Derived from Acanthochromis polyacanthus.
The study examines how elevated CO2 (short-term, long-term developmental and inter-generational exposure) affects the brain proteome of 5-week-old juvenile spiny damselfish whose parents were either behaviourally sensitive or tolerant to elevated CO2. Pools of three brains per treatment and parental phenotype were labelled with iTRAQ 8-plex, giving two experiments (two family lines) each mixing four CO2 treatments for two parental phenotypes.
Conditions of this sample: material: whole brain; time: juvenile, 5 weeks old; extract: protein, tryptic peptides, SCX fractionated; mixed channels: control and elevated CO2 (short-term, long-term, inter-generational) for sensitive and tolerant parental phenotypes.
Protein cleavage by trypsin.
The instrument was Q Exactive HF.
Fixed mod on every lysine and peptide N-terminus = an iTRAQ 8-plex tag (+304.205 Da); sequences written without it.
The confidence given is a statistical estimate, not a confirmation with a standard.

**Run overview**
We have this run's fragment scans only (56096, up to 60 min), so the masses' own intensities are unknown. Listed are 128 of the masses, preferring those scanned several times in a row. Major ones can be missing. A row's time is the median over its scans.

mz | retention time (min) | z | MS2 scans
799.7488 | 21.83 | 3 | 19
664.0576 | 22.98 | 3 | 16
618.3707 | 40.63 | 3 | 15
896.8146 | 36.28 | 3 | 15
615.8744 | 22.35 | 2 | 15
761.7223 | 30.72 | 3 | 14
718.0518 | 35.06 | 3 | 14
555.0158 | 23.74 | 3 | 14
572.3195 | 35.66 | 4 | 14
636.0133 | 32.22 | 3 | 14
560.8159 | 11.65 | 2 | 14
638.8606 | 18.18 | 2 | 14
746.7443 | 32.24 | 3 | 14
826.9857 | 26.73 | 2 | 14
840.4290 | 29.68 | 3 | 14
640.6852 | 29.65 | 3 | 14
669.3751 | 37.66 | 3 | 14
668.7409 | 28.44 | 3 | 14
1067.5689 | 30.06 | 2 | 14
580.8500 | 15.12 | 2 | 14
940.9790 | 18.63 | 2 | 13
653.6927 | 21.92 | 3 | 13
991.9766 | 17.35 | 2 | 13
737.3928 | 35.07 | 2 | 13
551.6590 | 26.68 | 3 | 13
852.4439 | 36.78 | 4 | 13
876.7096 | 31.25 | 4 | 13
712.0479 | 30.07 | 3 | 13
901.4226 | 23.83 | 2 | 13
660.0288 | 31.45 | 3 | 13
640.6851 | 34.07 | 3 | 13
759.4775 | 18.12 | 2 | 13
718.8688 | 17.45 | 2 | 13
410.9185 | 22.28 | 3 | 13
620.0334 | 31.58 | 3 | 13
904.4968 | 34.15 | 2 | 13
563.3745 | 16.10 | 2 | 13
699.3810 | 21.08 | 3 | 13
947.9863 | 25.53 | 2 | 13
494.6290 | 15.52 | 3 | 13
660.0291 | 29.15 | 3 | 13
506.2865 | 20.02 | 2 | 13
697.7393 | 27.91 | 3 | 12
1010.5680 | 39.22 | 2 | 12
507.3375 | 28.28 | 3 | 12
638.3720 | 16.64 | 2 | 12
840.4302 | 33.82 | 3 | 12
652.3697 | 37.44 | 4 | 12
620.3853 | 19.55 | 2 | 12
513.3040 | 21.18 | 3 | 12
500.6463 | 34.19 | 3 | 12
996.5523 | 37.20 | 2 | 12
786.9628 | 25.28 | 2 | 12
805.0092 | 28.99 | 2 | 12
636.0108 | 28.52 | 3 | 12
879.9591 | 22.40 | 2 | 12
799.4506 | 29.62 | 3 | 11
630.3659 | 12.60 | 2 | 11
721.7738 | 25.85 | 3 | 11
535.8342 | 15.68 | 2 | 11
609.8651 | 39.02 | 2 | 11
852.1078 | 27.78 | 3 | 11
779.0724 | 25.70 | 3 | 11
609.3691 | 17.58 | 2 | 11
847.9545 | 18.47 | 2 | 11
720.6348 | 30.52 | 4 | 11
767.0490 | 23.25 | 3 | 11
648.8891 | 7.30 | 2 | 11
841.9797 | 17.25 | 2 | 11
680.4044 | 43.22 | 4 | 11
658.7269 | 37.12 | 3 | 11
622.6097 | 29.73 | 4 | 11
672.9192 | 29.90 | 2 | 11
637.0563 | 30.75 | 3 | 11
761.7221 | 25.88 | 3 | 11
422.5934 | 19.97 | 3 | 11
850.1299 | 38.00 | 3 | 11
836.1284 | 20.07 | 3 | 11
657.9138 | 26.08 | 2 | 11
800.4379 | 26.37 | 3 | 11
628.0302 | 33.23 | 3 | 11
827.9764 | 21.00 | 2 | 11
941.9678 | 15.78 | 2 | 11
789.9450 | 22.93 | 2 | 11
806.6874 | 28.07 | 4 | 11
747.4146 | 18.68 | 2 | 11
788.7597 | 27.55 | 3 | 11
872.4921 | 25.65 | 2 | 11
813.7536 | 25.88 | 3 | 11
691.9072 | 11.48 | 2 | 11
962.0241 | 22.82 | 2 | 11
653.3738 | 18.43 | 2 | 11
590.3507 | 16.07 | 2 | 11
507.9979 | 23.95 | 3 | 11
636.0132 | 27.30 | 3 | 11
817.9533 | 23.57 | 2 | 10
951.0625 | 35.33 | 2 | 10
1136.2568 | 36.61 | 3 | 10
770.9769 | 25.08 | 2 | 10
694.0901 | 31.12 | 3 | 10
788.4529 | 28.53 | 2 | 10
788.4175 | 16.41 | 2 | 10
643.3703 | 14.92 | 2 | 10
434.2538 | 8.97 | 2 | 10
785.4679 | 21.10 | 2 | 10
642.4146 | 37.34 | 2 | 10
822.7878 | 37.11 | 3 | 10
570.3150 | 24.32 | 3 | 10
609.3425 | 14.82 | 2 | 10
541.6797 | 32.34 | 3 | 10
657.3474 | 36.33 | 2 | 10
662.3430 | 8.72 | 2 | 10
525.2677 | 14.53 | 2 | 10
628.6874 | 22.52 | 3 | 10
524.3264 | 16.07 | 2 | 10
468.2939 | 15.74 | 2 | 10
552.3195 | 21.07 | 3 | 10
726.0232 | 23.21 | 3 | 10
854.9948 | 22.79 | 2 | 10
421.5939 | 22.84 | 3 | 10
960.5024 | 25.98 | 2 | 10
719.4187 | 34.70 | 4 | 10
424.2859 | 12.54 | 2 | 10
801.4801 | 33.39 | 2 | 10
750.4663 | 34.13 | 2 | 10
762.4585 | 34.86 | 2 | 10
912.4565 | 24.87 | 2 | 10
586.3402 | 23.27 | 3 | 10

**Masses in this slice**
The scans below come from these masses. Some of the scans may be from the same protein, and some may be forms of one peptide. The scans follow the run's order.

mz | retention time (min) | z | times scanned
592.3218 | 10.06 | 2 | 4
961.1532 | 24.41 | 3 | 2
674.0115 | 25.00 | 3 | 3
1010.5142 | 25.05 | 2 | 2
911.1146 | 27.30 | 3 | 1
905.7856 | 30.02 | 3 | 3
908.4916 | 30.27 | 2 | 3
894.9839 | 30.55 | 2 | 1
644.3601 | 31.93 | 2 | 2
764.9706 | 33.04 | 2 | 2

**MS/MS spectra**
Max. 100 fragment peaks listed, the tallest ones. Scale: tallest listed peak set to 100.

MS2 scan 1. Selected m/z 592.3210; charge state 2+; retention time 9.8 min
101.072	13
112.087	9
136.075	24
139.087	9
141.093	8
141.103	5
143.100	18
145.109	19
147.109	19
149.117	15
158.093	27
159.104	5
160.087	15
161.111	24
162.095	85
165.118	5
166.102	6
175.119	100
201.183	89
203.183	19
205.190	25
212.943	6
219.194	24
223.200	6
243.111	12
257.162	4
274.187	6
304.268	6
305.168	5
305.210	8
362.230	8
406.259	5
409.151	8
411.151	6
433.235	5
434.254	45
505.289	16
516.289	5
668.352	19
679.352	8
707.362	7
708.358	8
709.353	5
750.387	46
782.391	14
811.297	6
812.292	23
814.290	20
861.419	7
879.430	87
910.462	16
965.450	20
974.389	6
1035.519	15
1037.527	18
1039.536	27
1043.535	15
Best hit: EAYNQVR [confident, 99%]
Annotation:
ion	m/z
imm. Q	101.072
imm. R-NH3	112.087
imm. Y	136.075
y1-NH3	158.093
y1	175.119
y2-NH3	257.162
y2	274.187
whole tag	305.210
a1	406.259
b1	434.254
b2	505.289
y4	516.289
b3	668.352
y5	679.352
y6	750.387
b4	782.391
b5	910.462

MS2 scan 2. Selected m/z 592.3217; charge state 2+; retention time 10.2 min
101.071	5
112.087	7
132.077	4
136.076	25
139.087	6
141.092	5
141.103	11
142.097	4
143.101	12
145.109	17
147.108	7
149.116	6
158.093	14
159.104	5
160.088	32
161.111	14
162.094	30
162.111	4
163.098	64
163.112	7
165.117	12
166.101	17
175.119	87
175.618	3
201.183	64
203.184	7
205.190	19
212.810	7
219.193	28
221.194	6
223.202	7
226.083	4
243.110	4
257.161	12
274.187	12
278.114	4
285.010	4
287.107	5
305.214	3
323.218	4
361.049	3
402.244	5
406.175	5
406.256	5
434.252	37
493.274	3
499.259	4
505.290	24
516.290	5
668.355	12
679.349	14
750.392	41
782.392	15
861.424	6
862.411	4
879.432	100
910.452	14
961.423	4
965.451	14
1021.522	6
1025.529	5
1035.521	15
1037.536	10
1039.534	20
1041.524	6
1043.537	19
The same precursor as scan 1 and at about the same time. Shared peaks include that scan's b3, b4, b5, y1, y2, y4, y5 and y6.
Best hit: EAYNQVR [confident, 99%]
Annotation:
ion	m/z
imm. Q	101.071
imm. R-NH3	112.087
imm. Y	136.076
y1-NH3	158.093
y1	175.119
y2-NH3	257.161
y2	274.187
whole tag	305.214
y3	402.244
a1	406.256
b1	434.252
y4-NH3	499.259
b2	505.290
y4	516.290
b3	668.355
y5	679.349
y6	750.392
b4	782.392
b5	910.452

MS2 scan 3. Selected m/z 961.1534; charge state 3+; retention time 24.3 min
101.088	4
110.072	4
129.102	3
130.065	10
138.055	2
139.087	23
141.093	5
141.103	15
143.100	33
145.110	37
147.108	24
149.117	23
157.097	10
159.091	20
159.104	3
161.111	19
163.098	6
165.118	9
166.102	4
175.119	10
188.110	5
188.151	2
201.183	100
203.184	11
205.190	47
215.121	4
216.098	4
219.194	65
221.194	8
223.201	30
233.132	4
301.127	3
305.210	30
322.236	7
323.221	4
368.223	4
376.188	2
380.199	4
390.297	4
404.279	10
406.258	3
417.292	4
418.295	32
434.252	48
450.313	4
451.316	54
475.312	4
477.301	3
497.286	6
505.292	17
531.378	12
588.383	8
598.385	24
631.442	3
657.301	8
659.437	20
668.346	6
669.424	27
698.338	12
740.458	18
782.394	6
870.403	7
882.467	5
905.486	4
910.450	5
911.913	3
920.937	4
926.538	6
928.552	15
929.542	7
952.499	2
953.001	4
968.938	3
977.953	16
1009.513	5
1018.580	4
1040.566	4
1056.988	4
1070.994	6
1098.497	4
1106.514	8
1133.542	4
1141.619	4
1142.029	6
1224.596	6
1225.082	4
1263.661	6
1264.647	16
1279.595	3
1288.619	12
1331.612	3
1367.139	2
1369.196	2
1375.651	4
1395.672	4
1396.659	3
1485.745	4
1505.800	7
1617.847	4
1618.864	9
Best hit: EAYNQVRDDNTETNWAAFK with an M+1 precursor [confident, 99%]
Annotation:
ion	m/z
imm. W	159.091
whole tag	305.210
a1	406.258
b1	434.252
y1	451.316
a2	477.301
b2	505.292
y2	598.385
b3	668.346
y3	669.424
b9 2+	698.338
y4	740.458
b4	782.394
b12 2+	870.403
b5	910.450
b13-H2O 2+	911.913
b13 2+	920.937
y5	926.538
b14-H2O 2+	968.938
b14 2+	977.953
b6	1009.513
y6	1040.566
b15 2+	1070.994
b16 2+	1106.514
y7	1141.619
b17 2+	1142.029
b9	1395.672
y10	1485.745

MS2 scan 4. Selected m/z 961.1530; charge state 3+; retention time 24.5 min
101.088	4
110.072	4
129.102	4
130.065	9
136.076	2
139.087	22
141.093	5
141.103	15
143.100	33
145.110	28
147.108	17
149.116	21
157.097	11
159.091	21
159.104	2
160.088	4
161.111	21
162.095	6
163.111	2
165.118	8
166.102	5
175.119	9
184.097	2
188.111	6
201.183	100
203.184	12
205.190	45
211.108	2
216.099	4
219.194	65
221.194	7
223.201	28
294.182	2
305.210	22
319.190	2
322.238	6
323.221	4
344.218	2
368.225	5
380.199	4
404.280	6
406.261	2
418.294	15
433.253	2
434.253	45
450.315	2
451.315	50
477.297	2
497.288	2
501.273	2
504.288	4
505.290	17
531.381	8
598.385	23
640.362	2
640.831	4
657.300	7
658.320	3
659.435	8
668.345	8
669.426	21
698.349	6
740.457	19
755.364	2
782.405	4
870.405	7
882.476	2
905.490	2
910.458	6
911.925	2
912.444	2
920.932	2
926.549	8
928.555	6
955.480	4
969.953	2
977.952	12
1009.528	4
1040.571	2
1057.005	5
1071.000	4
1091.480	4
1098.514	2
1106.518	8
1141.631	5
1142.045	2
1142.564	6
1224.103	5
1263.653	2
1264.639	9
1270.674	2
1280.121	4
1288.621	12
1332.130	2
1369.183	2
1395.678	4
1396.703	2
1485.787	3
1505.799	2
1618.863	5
Best hit: EAYNQVRDDNTETNWAAFK with an M+1 precursor [confident, 99%]
Annotation:
ion	m/z
imm. Y	136.076
imm. W	159.091
a1	406.261
b1	434.253
y1	451.315
a2	477.297
b2	505.290
y2	598.385
a3	640.362
b8 2+	640.831
b3	668.345
y3	669.426
b9 2+	698.349
y4	740.457
b10 2+	755.364
b4	782.405
b12 2+	870.405
b5	910.458
b13-H2O 2+	911.925
b13 2+	920.932
y5	926.549
b14 2+	977.952
b6	1009.528
y6	1040.571
b15 2+	1071.000
y16-NH3 2+	1098.514
b16 2+	1106.518
y7	1141.631
b17 2+	1142.045
y18 2+	1224.103
y8	1270.674
b9	1395.678
y10	1485.787

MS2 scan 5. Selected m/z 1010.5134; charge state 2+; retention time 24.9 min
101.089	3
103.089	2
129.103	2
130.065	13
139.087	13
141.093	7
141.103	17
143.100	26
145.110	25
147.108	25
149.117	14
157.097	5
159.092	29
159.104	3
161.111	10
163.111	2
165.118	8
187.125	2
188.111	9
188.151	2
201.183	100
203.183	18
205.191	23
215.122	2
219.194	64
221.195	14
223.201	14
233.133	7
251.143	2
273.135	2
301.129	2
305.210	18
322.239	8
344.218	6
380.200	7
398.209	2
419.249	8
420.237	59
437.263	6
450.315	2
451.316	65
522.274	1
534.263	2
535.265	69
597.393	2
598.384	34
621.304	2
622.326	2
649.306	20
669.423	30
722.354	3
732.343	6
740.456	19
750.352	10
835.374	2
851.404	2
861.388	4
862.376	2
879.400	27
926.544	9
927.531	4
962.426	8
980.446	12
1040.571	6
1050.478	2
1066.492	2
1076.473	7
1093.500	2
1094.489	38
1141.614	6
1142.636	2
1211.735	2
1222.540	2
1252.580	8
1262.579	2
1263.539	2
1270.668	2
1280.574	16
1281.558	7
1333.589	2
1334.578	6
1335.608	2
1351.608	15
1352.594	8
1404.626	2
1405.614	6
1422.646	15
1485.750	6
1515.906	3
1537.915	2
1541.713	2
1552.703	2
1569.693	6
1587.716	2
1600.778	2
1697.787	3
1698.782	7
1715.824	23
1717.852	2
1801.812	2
Best hit: DDNTETNWAAFK [confident, 99%]
Annotation:
ion	m/z
imm. W	159.092
NW-CO internal	273.135
NW internal	301.129
whole tag	305.210
b1	420.237
y1	451.316
b2	535.265
y2	598.384
a3	621.304
b3	649.306
y3	669.423
a4	722.354
b4-H2O	732.343
y4	740.456
b4	750.352
a5	851.404
b5-H2O	861.388
b5-NH3	862.376
b5	879.400
y5	926.544
b6-H2O	962.426
b6	980.446
y6	1040.571
a7	1066.492
b7-H2O	1076.473
b7	1094.489
y7	1141.614
b8-H2O	1262.579
b8-NH3	1263.539
y8	1270.668
b8	1280.574
b9-H2O	1333.589
b9-NH3	1334.578
b9	1351.608
b10-H2O	1404.626
b10-NH3	1405.614
b10	1422.646
y10	1485.750
a11	1541.713
b11-NH3	1552.703
b11	1569.693
y11	1600.778

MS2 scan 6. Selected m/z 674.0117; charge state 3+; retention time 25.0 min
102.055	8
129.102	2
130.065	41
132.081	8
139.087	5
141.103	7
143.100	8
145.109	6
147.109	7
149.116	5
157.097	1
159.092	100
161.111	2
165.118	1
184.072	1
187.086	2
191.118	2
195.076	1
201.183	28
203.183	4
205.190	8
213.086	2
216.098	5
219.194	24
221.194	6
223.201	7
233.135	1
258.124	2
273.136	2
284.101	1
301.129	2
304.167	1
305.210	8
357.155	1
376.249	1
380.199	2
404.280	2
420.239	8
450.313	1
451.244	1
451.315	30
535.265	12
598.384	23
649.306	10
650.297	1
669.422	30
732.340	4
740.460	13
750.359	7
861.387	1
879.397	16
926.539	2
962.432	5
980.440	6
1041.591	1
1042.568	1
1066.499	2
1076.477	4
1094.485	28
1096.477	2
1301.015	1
The same neutral mass as scan 5, in a different charge state and at about the same time. The peaks in common include scan 5's b5, b6, b7, y1, y2, y3, y4 and y5.
Best hit: DDNTETNWAAFK [confident, 99%]
Annotation:
ion	m/z
imm. E	102.055
imm. W	159.092
NT internal	216.098
WA internal	258.124
NW-CO internal	273.136
NW internal	301.129
whole tag	305.210
b1	420.239
y1	451.315
b2	535.265
y2	598.384
b3	649.306
y3	669.422
b4-H2O	732.340
y4	740.460
b4	750.359
b5-H2O	861.387
b5	879.397
y5	926.539
b6-H2O	962.432
b6	980.440
a7	1066.499
b7-H2O	1076.477
b7	1094.485

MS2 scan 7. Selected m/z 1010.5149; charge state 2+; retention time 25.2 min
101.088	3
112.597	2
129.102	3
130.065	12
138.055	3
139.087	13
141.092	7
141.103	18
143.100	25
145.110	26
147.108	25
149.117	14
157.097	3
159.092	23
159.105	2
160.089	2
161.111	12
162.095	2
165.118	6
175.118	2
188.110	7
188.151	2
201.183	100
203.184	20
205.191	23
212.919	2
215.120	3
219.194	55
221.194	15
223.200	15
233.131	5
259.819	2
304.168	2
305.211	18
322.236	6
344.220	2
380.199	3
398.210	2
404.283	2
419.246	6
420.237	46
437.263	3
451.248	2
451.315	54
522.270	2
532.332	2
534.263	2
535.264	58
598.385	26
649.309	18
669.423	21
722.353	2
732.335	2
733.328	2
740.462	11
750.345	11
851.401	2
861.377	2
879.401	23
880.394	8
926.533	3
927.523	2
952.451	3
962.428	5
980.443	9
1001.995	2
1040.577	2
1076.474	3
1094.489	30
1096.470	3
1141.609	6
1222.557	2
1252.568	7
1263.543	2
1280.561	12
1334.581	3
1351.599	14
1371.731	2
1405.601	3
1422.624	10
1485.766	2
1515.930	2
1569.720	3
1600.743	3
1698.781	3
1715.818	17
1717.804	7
Same neutral mass as scan 6, in a different charge state and at about the same time. Recurring here: that scan's b5, b6, b7, y1, y2, y3, y4 and y5.
Best hit: DDNTETNWAAFK [confident, 99%]
Annotation:
ion	m/z
imm. W	159.092
whole tag	305.211
b1	420.237
y1	451.315
b2	535.264
y2	598.385
b3	649.309
y3	669.423
b4-H2O	732.335
b4-NH3	733.328
y4	740.462
b4	750.345
a5	851.401
b5-H2O	861.377
b5	879.401
y5	926.533
a6	952.451
b6-H2O	962.428
b6	980.443
prec-NH3 2+	1001.995
y6	1040.577
b7-H2O	1076.474
b7	1094.489
y7	1141.609
a8	1252.568
b8-NH3	1263.543
b8	1280.561
b9-NH3	1334.581
b9	1351.599
y9	1371.731
b10-NH3	1405.601
b10	1422.624
y10	1485.766
b11	1569.720

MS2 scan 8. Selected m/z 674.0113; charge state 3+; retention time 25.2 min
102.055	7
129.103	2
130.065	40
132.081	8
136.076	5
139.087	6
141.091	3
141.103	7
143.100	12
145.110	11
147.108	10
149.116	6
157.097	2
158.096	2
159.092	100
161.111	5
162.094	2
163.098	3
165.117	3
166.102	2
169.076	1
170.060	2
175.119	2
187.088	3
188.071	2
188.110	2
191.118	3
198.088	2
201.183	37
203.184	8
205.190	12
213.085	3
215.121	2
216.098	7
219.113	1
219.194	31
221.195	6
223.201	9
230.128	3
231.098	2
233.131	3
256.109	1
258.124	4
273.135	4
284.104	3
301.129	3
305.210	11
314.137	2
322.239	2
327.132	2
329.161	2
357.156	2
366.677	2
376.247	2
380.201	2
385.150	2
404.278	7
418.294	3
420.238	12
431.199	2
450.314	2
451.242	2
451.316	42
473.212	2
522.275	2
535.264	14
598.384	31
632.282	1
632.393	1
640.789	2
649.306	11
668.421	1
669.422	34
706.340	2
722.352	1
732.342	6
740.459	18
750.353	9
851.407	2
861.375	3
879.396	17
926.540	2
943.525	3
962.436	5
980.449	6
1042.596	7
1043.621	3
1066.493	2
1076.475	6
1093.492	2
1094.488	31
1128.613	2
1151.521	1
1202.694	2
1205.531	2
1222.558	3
Same neutral mass as scan 5, at another charge and at about the same time. Recurring here: that scan's b5, b6, b7, y1, y2, y3, y4 and y5.
Best hit: DDNTETNWAAFK [confident, 99%]
Annotation:
ion	m/z
imm. E	102.055
imm. W	159.092
AF-CO internal	191.118
NT-H2O internal	198.088
TE-H2O internal	213.085
NT internal	216.098
AF internal	219.113
WA-CO internal	230.128
TE internal	231.098
WA internal	258.124
NW-CO internal	273.135
NW internal	301.129
whole tag	305.210
WAA internal	329.161
b1	420.238
y1	451.316
TNWA internal	473.212
b2	535.264
y2	598.384
b3-NH3	632.282
b3	649.306
y3	669.422
b4-H2O	732.342
y4	740.459
b4	750.353
a5	851.407
b5	879.396
y5	926.540
b6-H2O	962.436
b6	980.449
a7	1066.493
b7-H2O	1076.475
b7	1094.488

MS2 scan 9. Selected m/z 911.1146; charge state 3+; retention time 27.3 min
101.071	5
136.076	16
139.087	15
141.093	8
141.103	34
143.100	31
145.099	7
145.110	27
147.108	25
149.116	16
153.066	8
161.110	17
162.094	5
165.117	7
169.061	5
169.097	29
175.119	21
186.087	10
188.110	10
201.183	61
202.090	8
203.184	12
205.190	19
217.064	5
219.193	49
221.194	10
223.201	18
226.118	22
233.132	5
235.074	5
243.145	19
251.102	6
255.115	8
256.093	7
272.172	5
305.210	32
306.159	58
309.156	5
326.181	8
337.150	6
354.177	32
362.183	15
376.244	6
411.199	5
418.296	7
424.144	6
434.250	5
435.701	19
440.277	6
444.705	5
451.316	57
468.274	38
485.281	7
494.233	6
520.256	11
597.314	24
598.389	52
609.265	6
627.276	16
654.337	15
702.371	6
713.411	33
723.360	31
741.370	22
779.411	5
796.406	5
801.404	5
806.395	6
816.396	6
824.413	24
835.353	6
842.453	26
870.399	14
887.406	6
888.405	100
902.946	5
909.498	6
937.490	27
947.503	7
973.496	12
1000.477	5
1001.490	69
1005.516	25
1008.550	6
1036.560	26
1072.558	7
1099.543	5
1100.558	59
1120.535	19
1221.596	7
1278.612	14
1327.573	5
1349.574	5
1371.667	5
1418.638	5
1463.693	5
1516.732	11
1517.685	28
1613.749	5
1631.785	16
Best hit: YEGSM[+15.9949]IVPAGQGTDYEDFK [confident, 99%]
Annotation:
ion	m/z
imm. Q	101.071
imm. Y	136.076
PA-CO internal	141.103
PA internal	169.097
GQ internal	186.087
SM[+15.9949]-H2O internal	217.064
PAG internal	226.118
SM[+15.9949] internal	235.074
whole tag	305.210
PAGQ internal	354.177
PAGQG internal	411.199
a1	440.277
y1	451.316
b1	468.274
b2	597.314
y2	598.389
b3	654.337
y3	713.411
b4-H2O	723.360
b4	741.370
y12 2+	816.396
b5-CH4SO	824.413
y4	842.453
b5-H2O	870.399
b5	888.405
b6-CH4SO	937.490
a6	973.496
b6	1001.490
y5	1005.516
b7-CH4SO	1036.560
a7	1072.558
b7	1100.558
y6	1120.535
y7	1221.596
y8	1278.612
y10	1463.693
y12	1631.785

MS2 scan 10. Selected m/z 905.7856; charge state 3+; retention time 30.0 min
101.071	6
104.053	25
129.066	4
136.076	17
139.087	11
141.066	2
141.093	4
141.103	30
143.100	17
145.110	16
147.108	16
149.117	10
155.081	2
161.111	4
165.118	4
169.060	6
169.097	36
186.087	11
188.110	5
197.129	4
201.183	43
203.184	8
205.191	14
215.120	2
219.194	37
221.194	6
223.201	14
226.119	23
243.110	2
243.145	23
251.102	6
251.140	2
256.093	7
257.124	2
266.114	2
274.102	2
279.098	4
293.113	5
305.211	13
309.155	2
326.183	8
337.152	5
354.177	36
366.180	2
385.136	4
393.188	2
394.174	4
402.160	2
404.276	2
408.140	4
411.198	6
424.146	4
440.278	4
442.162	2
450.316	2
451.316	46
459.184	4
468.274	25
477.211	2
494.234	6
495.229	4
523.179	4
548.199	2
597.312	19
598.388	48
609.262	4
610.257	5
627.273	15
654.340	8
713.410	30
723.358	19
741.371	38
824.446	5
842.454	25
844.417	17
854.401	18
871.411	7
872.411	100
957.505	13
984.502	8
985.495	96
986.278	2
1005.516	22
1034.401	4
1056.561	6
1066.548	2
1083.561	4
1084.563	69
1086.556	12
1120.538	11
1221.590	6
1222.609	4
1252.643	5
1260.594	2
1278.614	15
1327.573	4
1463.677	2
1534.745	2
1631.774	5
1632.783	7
Against scan 9, the neutral mass is about 15.99 Da lighter. The peaks in common include that scan's y3, y4, y5, y6, y7, y8, y10 and y12. Moved by the same mass: scan 9's b5 to 872.411, b6 to 985.495, b7 to 1084.563.
Best hit: YEGSMIVPAGQGTDYEDFK [confident, 99%]
Annotation:
ion	m/z
imm. Q	101.071
imm. M	104.053
AG internal	129.066
imm. Y	136.076
PA-CO internal	141.103
PA internal	169.097
GQ internal	186.087
VP internal	197.129
PAG internal	226.119
GQG internal	243.110
DY-CO internal	251.102
EGS-H2O internal	256.093
AGQ internal	257.124
EGS internal	274.102
DY internal	279.098
YE internal	293.113
whole tag	305.211
PAGQ internal	354.177
QGTD internal	402.160
DYE internal	408.140
PAGQG internal	411.198
a1	440.278
y1	451.316
b1	468.274
b2	597.312
y2	598.388
b3	654.340
y3	713.410
b4-H2O	723.358
b4	741.371
y4-H2O	824.446
y4	842.454
a5	844.417
b5-H2O	854.401
b5	872.411
a6	957.505
b6	985.495
y5	1005.516
a7	1056.561
b7-H2O	1066.548
b7	1084.563
y6	1120.538
y7	1221.590
b9	1252.643
y8-H2O	1260.594
y8	1278.614
y10	1463.677
y11	1534.745
y12	1631.774
y12 iso1	1632.783

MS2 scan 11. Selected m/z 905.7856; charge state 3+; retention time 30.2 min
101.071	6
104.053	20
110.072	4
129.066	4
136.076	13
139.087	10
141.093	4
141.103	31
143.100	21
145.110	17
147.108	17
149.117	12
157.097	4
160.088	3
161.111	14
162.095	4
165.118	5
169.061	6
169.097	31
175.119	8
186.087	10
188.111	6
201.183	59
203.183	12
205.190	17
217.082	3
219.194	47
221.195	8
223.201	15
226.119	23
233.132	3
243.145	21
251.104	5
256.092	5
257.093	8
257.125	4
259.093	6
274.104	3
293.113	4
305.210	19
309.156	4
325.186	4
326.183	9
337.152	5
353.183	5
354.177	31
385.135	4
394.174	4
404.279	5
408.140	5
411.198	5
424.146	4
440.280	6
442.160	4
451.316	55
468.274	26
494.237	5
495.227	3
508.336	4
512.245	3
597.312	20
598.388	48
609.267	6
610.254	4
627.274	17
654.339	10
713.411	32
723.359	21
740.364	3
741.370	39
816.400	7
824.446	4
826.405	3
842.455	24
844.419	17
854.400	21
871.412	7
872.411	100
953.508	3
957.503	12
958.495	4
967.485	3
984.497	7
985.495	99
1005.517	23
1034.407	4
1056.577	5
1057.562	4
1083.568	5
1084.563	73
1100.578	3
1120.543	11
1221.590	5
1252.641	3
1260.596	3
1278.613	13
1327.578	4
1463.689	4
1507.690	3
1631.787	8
The same precursor as scan 10 and at about the same time. Recurring here: scan 10's y3, y4, y5, y6, y7, y8, y10 and y12.
Best hit: YEGSMIVPAGQGTDYEDFK [confident, 99%]
Annotation:
ion	m/z
imm. Q	101.071
imm. M	104.053
AG internal	129.066
imm. Y	136.076
PA-CO internal	141.103
PA internal	169.097
GQ internal	186.087
TD internal	217.082
PAG internal	226.119
EGS-H2O internal	256.092
AGQ internal	257.125
EGS internal	274.104
YE internal	293.113
whole tag	305.210
VPAG internal	325.186
PAGQ internal	354.177
DYE internal	408.140
PAGQG internal	411.198
a1	440.280
y1	451.316
b1	468.274
PAGQGT internal	512.245
b2	597.312
y2	598.388
b3	654.339
y3	713.411
b4-H2O	723.359
b4	741.370
y12 2+	816.400
y4-H2O	824.446
y4	842.455
a5	844.419
b5-H2O	854.400
b5	872.411
a6	957.503
b6-H2O	967.485
b6	985.495
y5	1005.517
b7	1084.563
y6	1120.543
y7	1221.590
b9	1252.641
y8-H2O	1260.596
y8	1278.613
y10	1463.689
y12	1631.787

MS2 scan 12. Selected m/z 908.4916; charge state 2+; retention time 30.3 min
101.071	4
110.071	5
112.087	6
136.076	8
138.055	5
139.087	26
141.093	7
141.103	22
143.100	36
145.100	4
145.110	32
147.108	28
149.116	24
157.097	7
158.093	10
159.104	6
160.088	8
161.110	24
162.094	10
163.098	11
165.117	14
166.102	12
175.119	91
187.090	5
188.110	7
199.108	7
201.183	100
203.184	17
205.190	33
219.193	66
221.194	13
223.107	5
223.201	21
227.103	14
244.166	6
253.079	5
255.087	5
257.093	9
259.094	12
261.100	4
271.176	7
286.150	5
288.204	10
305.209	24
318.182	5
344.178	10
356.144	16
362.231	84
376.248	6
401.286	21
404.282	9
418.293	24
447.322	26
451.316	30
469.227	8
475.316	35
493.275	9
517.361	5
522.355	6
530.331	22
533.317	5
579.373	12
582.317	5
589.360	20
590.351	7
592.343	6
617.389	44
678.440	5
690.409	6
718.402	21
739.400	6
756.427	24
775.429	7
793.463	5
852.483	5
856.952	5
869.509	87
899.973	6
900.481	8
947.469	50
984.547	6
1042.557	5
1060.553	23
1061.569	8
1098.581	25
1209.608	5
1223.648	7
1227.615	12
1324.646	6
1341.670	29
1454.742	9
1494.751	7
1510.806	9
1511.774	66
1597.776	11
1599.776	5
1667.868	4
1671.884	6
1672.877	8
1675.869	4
Best hit: GINEGGDLPEELLR [confident, 99%]
Annotation:
ion	m/z
imm. R-NH3	112.087
y1-NH3	158.093
y1	175.119
PE-CO internal	199.108
PE internal	227.103
EE internal	259.094
y2-NH3	271.176
y2	288.204
whole tag	305.209
PEE internal	356.144
b1	362.231
y3	401.286
a2	447.322
LPEE internal	469.227
b2	475.316
y4	530.331
PEELL internal	582.317
b3	589.360
a4	690.409
b4	718.402
y6-NH3	739.400
y6	756.427
b5	775.429
y7-NH3	852.483
y7	869.509
prec-NH3 2+	899.973
prec-NH3 2+ iso1	900.481
b7	947.469
y8	984.547
b8-H2O	1042.557
b8	1060.553
y10	1098.581
y11-H2O	1209.608
y11	1227.615
y12-NH3	1324.646
y12	1341.670
y13	1454.742
b12-NH3	1511.774

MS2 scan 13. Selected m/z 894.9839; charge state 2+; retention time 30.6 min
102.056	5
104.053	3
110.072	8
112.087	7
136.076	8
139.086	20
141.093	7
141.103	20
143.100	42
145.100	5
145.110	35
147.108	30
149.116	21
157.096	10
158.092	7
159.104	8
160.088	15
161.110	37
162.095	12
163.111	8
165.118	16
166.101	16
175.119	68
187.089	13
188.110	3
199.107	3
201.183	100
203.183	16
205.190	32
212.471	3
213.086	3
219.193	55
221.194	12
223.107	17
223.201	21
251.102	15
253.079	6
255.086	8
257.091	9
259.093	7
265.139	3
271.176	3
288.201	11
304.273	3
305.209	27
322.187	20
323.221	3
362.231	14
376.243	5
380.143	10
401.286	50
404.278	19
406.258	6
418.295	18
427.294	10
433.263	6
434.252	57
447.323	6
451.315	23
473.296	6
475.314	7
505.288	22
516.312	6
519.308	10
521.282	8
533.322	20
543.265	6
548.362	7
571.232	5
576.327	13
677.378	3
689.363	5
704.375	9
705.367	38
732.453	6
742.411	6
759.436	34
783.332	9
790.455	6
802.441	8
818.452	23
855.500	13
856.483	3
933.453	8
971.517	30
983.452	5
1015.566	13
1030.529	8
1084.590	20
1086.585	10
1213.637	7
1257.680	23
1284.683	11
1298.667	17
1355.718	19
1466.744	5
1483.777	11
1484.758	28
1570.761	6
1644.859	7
Best hit: GINDGGDLPEDLLR with an M+1 precursor [probable, 85%] or other [unlikely, 15%]
Annotation:
ion	m/z
imm. E	102.056
imm. R-NH3	112.087
y1-NH3	158.092
y1	175.119
y2-NH3	271.176
y2	288.201
whole tag	305.209
b1	362.231
y3	401.286
a2	447.323
b2	475.314
y4	516.312
b4	704.375
y6	742.411
y7	855.500
b7	933.453

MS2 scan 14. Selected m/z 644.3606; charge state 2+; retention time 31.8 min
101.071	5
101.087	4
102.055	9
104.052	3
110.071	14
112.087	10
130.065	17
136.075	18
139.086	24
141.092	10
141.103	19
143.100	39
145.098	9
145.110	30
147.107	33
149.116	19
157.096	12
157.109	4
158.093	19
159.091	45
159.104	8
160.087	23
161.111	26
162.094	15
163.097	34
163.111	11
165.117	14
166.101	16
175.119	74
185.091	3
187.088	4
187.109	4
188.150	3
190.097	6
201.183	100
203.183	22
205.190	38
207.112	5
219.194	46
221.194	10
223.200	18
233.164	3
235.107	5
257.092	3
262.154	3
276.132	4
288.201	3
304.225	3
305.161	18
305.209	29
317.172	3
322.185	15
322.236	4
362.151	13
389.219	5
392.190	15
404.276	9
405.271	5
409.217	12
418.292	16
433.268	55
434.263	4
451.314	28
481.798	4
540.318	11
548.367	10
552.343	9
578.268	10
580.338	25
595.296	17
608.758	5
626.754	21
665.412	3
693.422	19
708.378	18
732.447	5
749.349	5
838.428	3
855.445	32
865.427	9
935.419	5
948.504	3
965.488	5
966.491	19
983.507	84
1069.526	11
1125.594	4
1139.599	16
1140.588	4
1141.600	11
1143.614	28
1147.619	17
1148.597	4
Best hit: QFLWSFR [confident, 99%]
Annotation:
ion	m/z
imm. Q	101.071
imm. R-NH3	112.087
y1-H2O	157.109
y1-NH3	158.093
imm. W	159.091
y1	175.119
y2-NH3	305.161
whole tag	305.209
y2	322.185
y3-NH3	392.190
a1	405.271
y3	409.217
b1	433.268
a2	552.343
y4-NH3	578.268
b2	580.338
y4	595.296
b3	693.422
y5	708.378
y6-NH3	838.428
y6	855.445

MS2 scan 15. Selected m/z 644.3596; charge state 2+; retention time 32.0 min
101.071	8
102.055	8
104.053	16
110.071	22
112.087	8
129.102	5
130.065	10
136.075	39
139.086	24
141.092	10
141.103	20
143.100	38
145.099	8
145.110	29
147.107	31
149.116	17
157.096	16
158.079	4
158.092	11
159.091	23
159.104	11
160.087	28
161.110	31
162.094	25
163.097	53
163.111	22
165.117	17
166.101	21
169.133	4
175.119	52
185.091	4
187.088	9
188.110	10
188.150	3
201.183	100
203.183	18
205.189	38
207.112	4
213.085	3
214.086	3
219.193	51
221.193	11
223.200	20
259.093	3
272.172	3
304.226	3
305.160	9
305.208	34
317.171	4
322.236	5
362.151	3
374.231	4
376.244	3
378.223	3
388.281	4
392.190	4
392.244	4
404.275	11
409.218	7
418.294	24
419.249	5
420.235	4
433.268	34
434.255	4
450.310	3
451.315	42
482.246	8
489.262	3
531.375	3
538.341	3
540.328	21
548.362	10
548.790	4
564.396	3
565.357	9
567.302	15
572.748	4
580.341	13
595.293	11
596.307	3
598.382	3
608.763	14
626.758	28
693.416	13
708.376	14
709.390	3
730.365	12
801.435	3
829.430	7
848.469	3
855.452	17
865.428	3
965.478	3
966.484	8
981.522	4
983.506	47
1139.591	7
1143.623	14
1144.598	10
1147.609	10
The same precursor as scan 14 and at about the same time. The peaks in common include that scan's b1, b2, b3, y1, y3, y4, y5 and y6.
Best hit: QFLWSFR [probable, 90%]
Annotation:
ion	m/z
imm. Q	101.071
imm. R-NH3	112.087
y1-NH3	158.092
imm. W	159.091
y1	175.119
y2-NH3	305.160
whole tag	305.208
y3-NH3	392.190
y3	409.218
b1	433.268
b2	580.341
y4	595.293
b3	693.416
y5	708.376
y6	855.452

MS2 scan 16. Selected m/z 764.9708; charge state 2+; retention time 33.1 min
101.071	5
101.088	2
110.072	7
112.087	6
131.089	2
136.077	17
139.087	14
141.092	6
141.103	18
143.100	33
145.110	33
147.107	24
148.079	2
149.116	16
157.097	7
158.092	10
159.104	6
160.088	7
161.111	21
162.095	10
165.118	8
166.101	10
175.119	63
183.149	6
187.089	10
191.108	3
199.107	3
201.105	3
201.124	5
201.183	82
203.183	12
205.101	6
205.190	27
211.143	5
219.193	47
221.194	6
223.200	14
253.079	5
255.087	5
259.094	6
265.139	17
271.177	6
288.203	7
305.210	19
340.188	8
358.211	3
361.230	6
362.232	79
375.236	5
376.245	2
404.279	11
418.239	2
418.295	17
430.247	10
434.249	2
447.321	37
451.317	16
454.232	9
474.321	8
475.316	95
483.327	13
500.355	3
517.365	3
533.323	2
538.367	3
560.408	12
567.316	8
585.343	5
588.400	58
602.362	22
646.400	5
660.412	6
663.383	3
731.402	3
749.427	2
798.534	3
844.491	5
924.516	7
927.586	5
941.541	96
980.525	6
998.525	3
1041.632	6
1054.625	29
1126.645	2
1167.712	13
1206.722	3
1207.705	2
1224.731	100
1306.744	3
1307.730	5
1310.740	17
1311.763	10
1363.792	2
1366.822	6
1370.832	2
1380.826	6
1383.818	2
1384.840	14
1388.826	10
Best hit: GIIPLENLSIR [confident, 99%]
Annotation:
ion	m/z
imm. R-NH3	112.087
y1-NH3	158.092
y1	175.119
IP-CO internal	183.149
LS internal	201.124
IP internal	211.143
y2-NH3	271.177
y2	288.203
whole tag	305.210
PLE internal	340.188
y3-NH3	358.211
b1	362.232
y3	375.236
a2	447.321
PLEN internal	454.232
b2	475.316
a3	560.408
PLENL internal	567.316
y5-NH3	585.343
b3	588.400
y5	602.362
y6	731.402
b5	798.534
y7	844.491
y8-NH3	924.516
b6	927.586
y8	941.541
b7	1041.632
y9	1054.625
y10	1167.712
b9-NH3	1224.731

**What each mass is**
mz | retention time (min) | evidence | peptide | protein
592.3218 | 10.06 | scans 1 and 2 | EAYNQVR | Coactosin-like protein (A0A3Q1G764)
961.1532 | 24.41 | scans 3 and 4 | EAYNQVRDDNTETNWAAFK with an M+1 precursor | Coactosin-like protein (A0A3Q1G764)
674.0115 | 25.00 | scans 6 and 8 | DDNTETNWAAFK | Coactosin-like protein (A0A3Q1G764)
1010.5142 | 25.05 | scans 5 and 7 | DDNTETNWAAFK | Coactosin-like protein (A0A3Q1G764)
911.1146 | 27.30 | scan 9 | YEGSM[+15.9949]IVPAGQGTDYEDFK | Coactosin-like protein (A0A3Q1G764)
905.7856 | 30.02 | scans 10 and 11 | YEGSMIVPAGQGTDYEDFK | Coactosin-like protein (A0A3Q1G764)
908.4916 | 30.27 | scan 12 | GINEGGDLPEELLR | a variant or close relative of Cytohesin 1b (A0A3Q1FZ26)
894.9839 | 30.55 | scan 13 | GINDGGDLPEDLLR with an M+1 precursor | Cytohesin 1b (A0A3Q1FZ26)
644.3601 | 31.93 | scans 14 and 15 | QFLWSFR | Cytohesin 1b (A0A3Q1FZ26)
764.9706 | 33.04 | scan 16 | GIIPLENLSIR | Cytohesin 1b (A0A3Q1FZ26)

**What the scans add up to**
- Scans 1, 2, 3, 4, 5, 6, 7, 8, 9, 10 and 11: 4 peptides of Coactosin-like protein (A0A3Q1G764). These scans cover residues 12-49 of its 142 residues.
- Scans 12, 13, 14, 15 and 16: 4 peptides of Cytohesin 1b (A0A3Q1FZ26) or of its close relatives.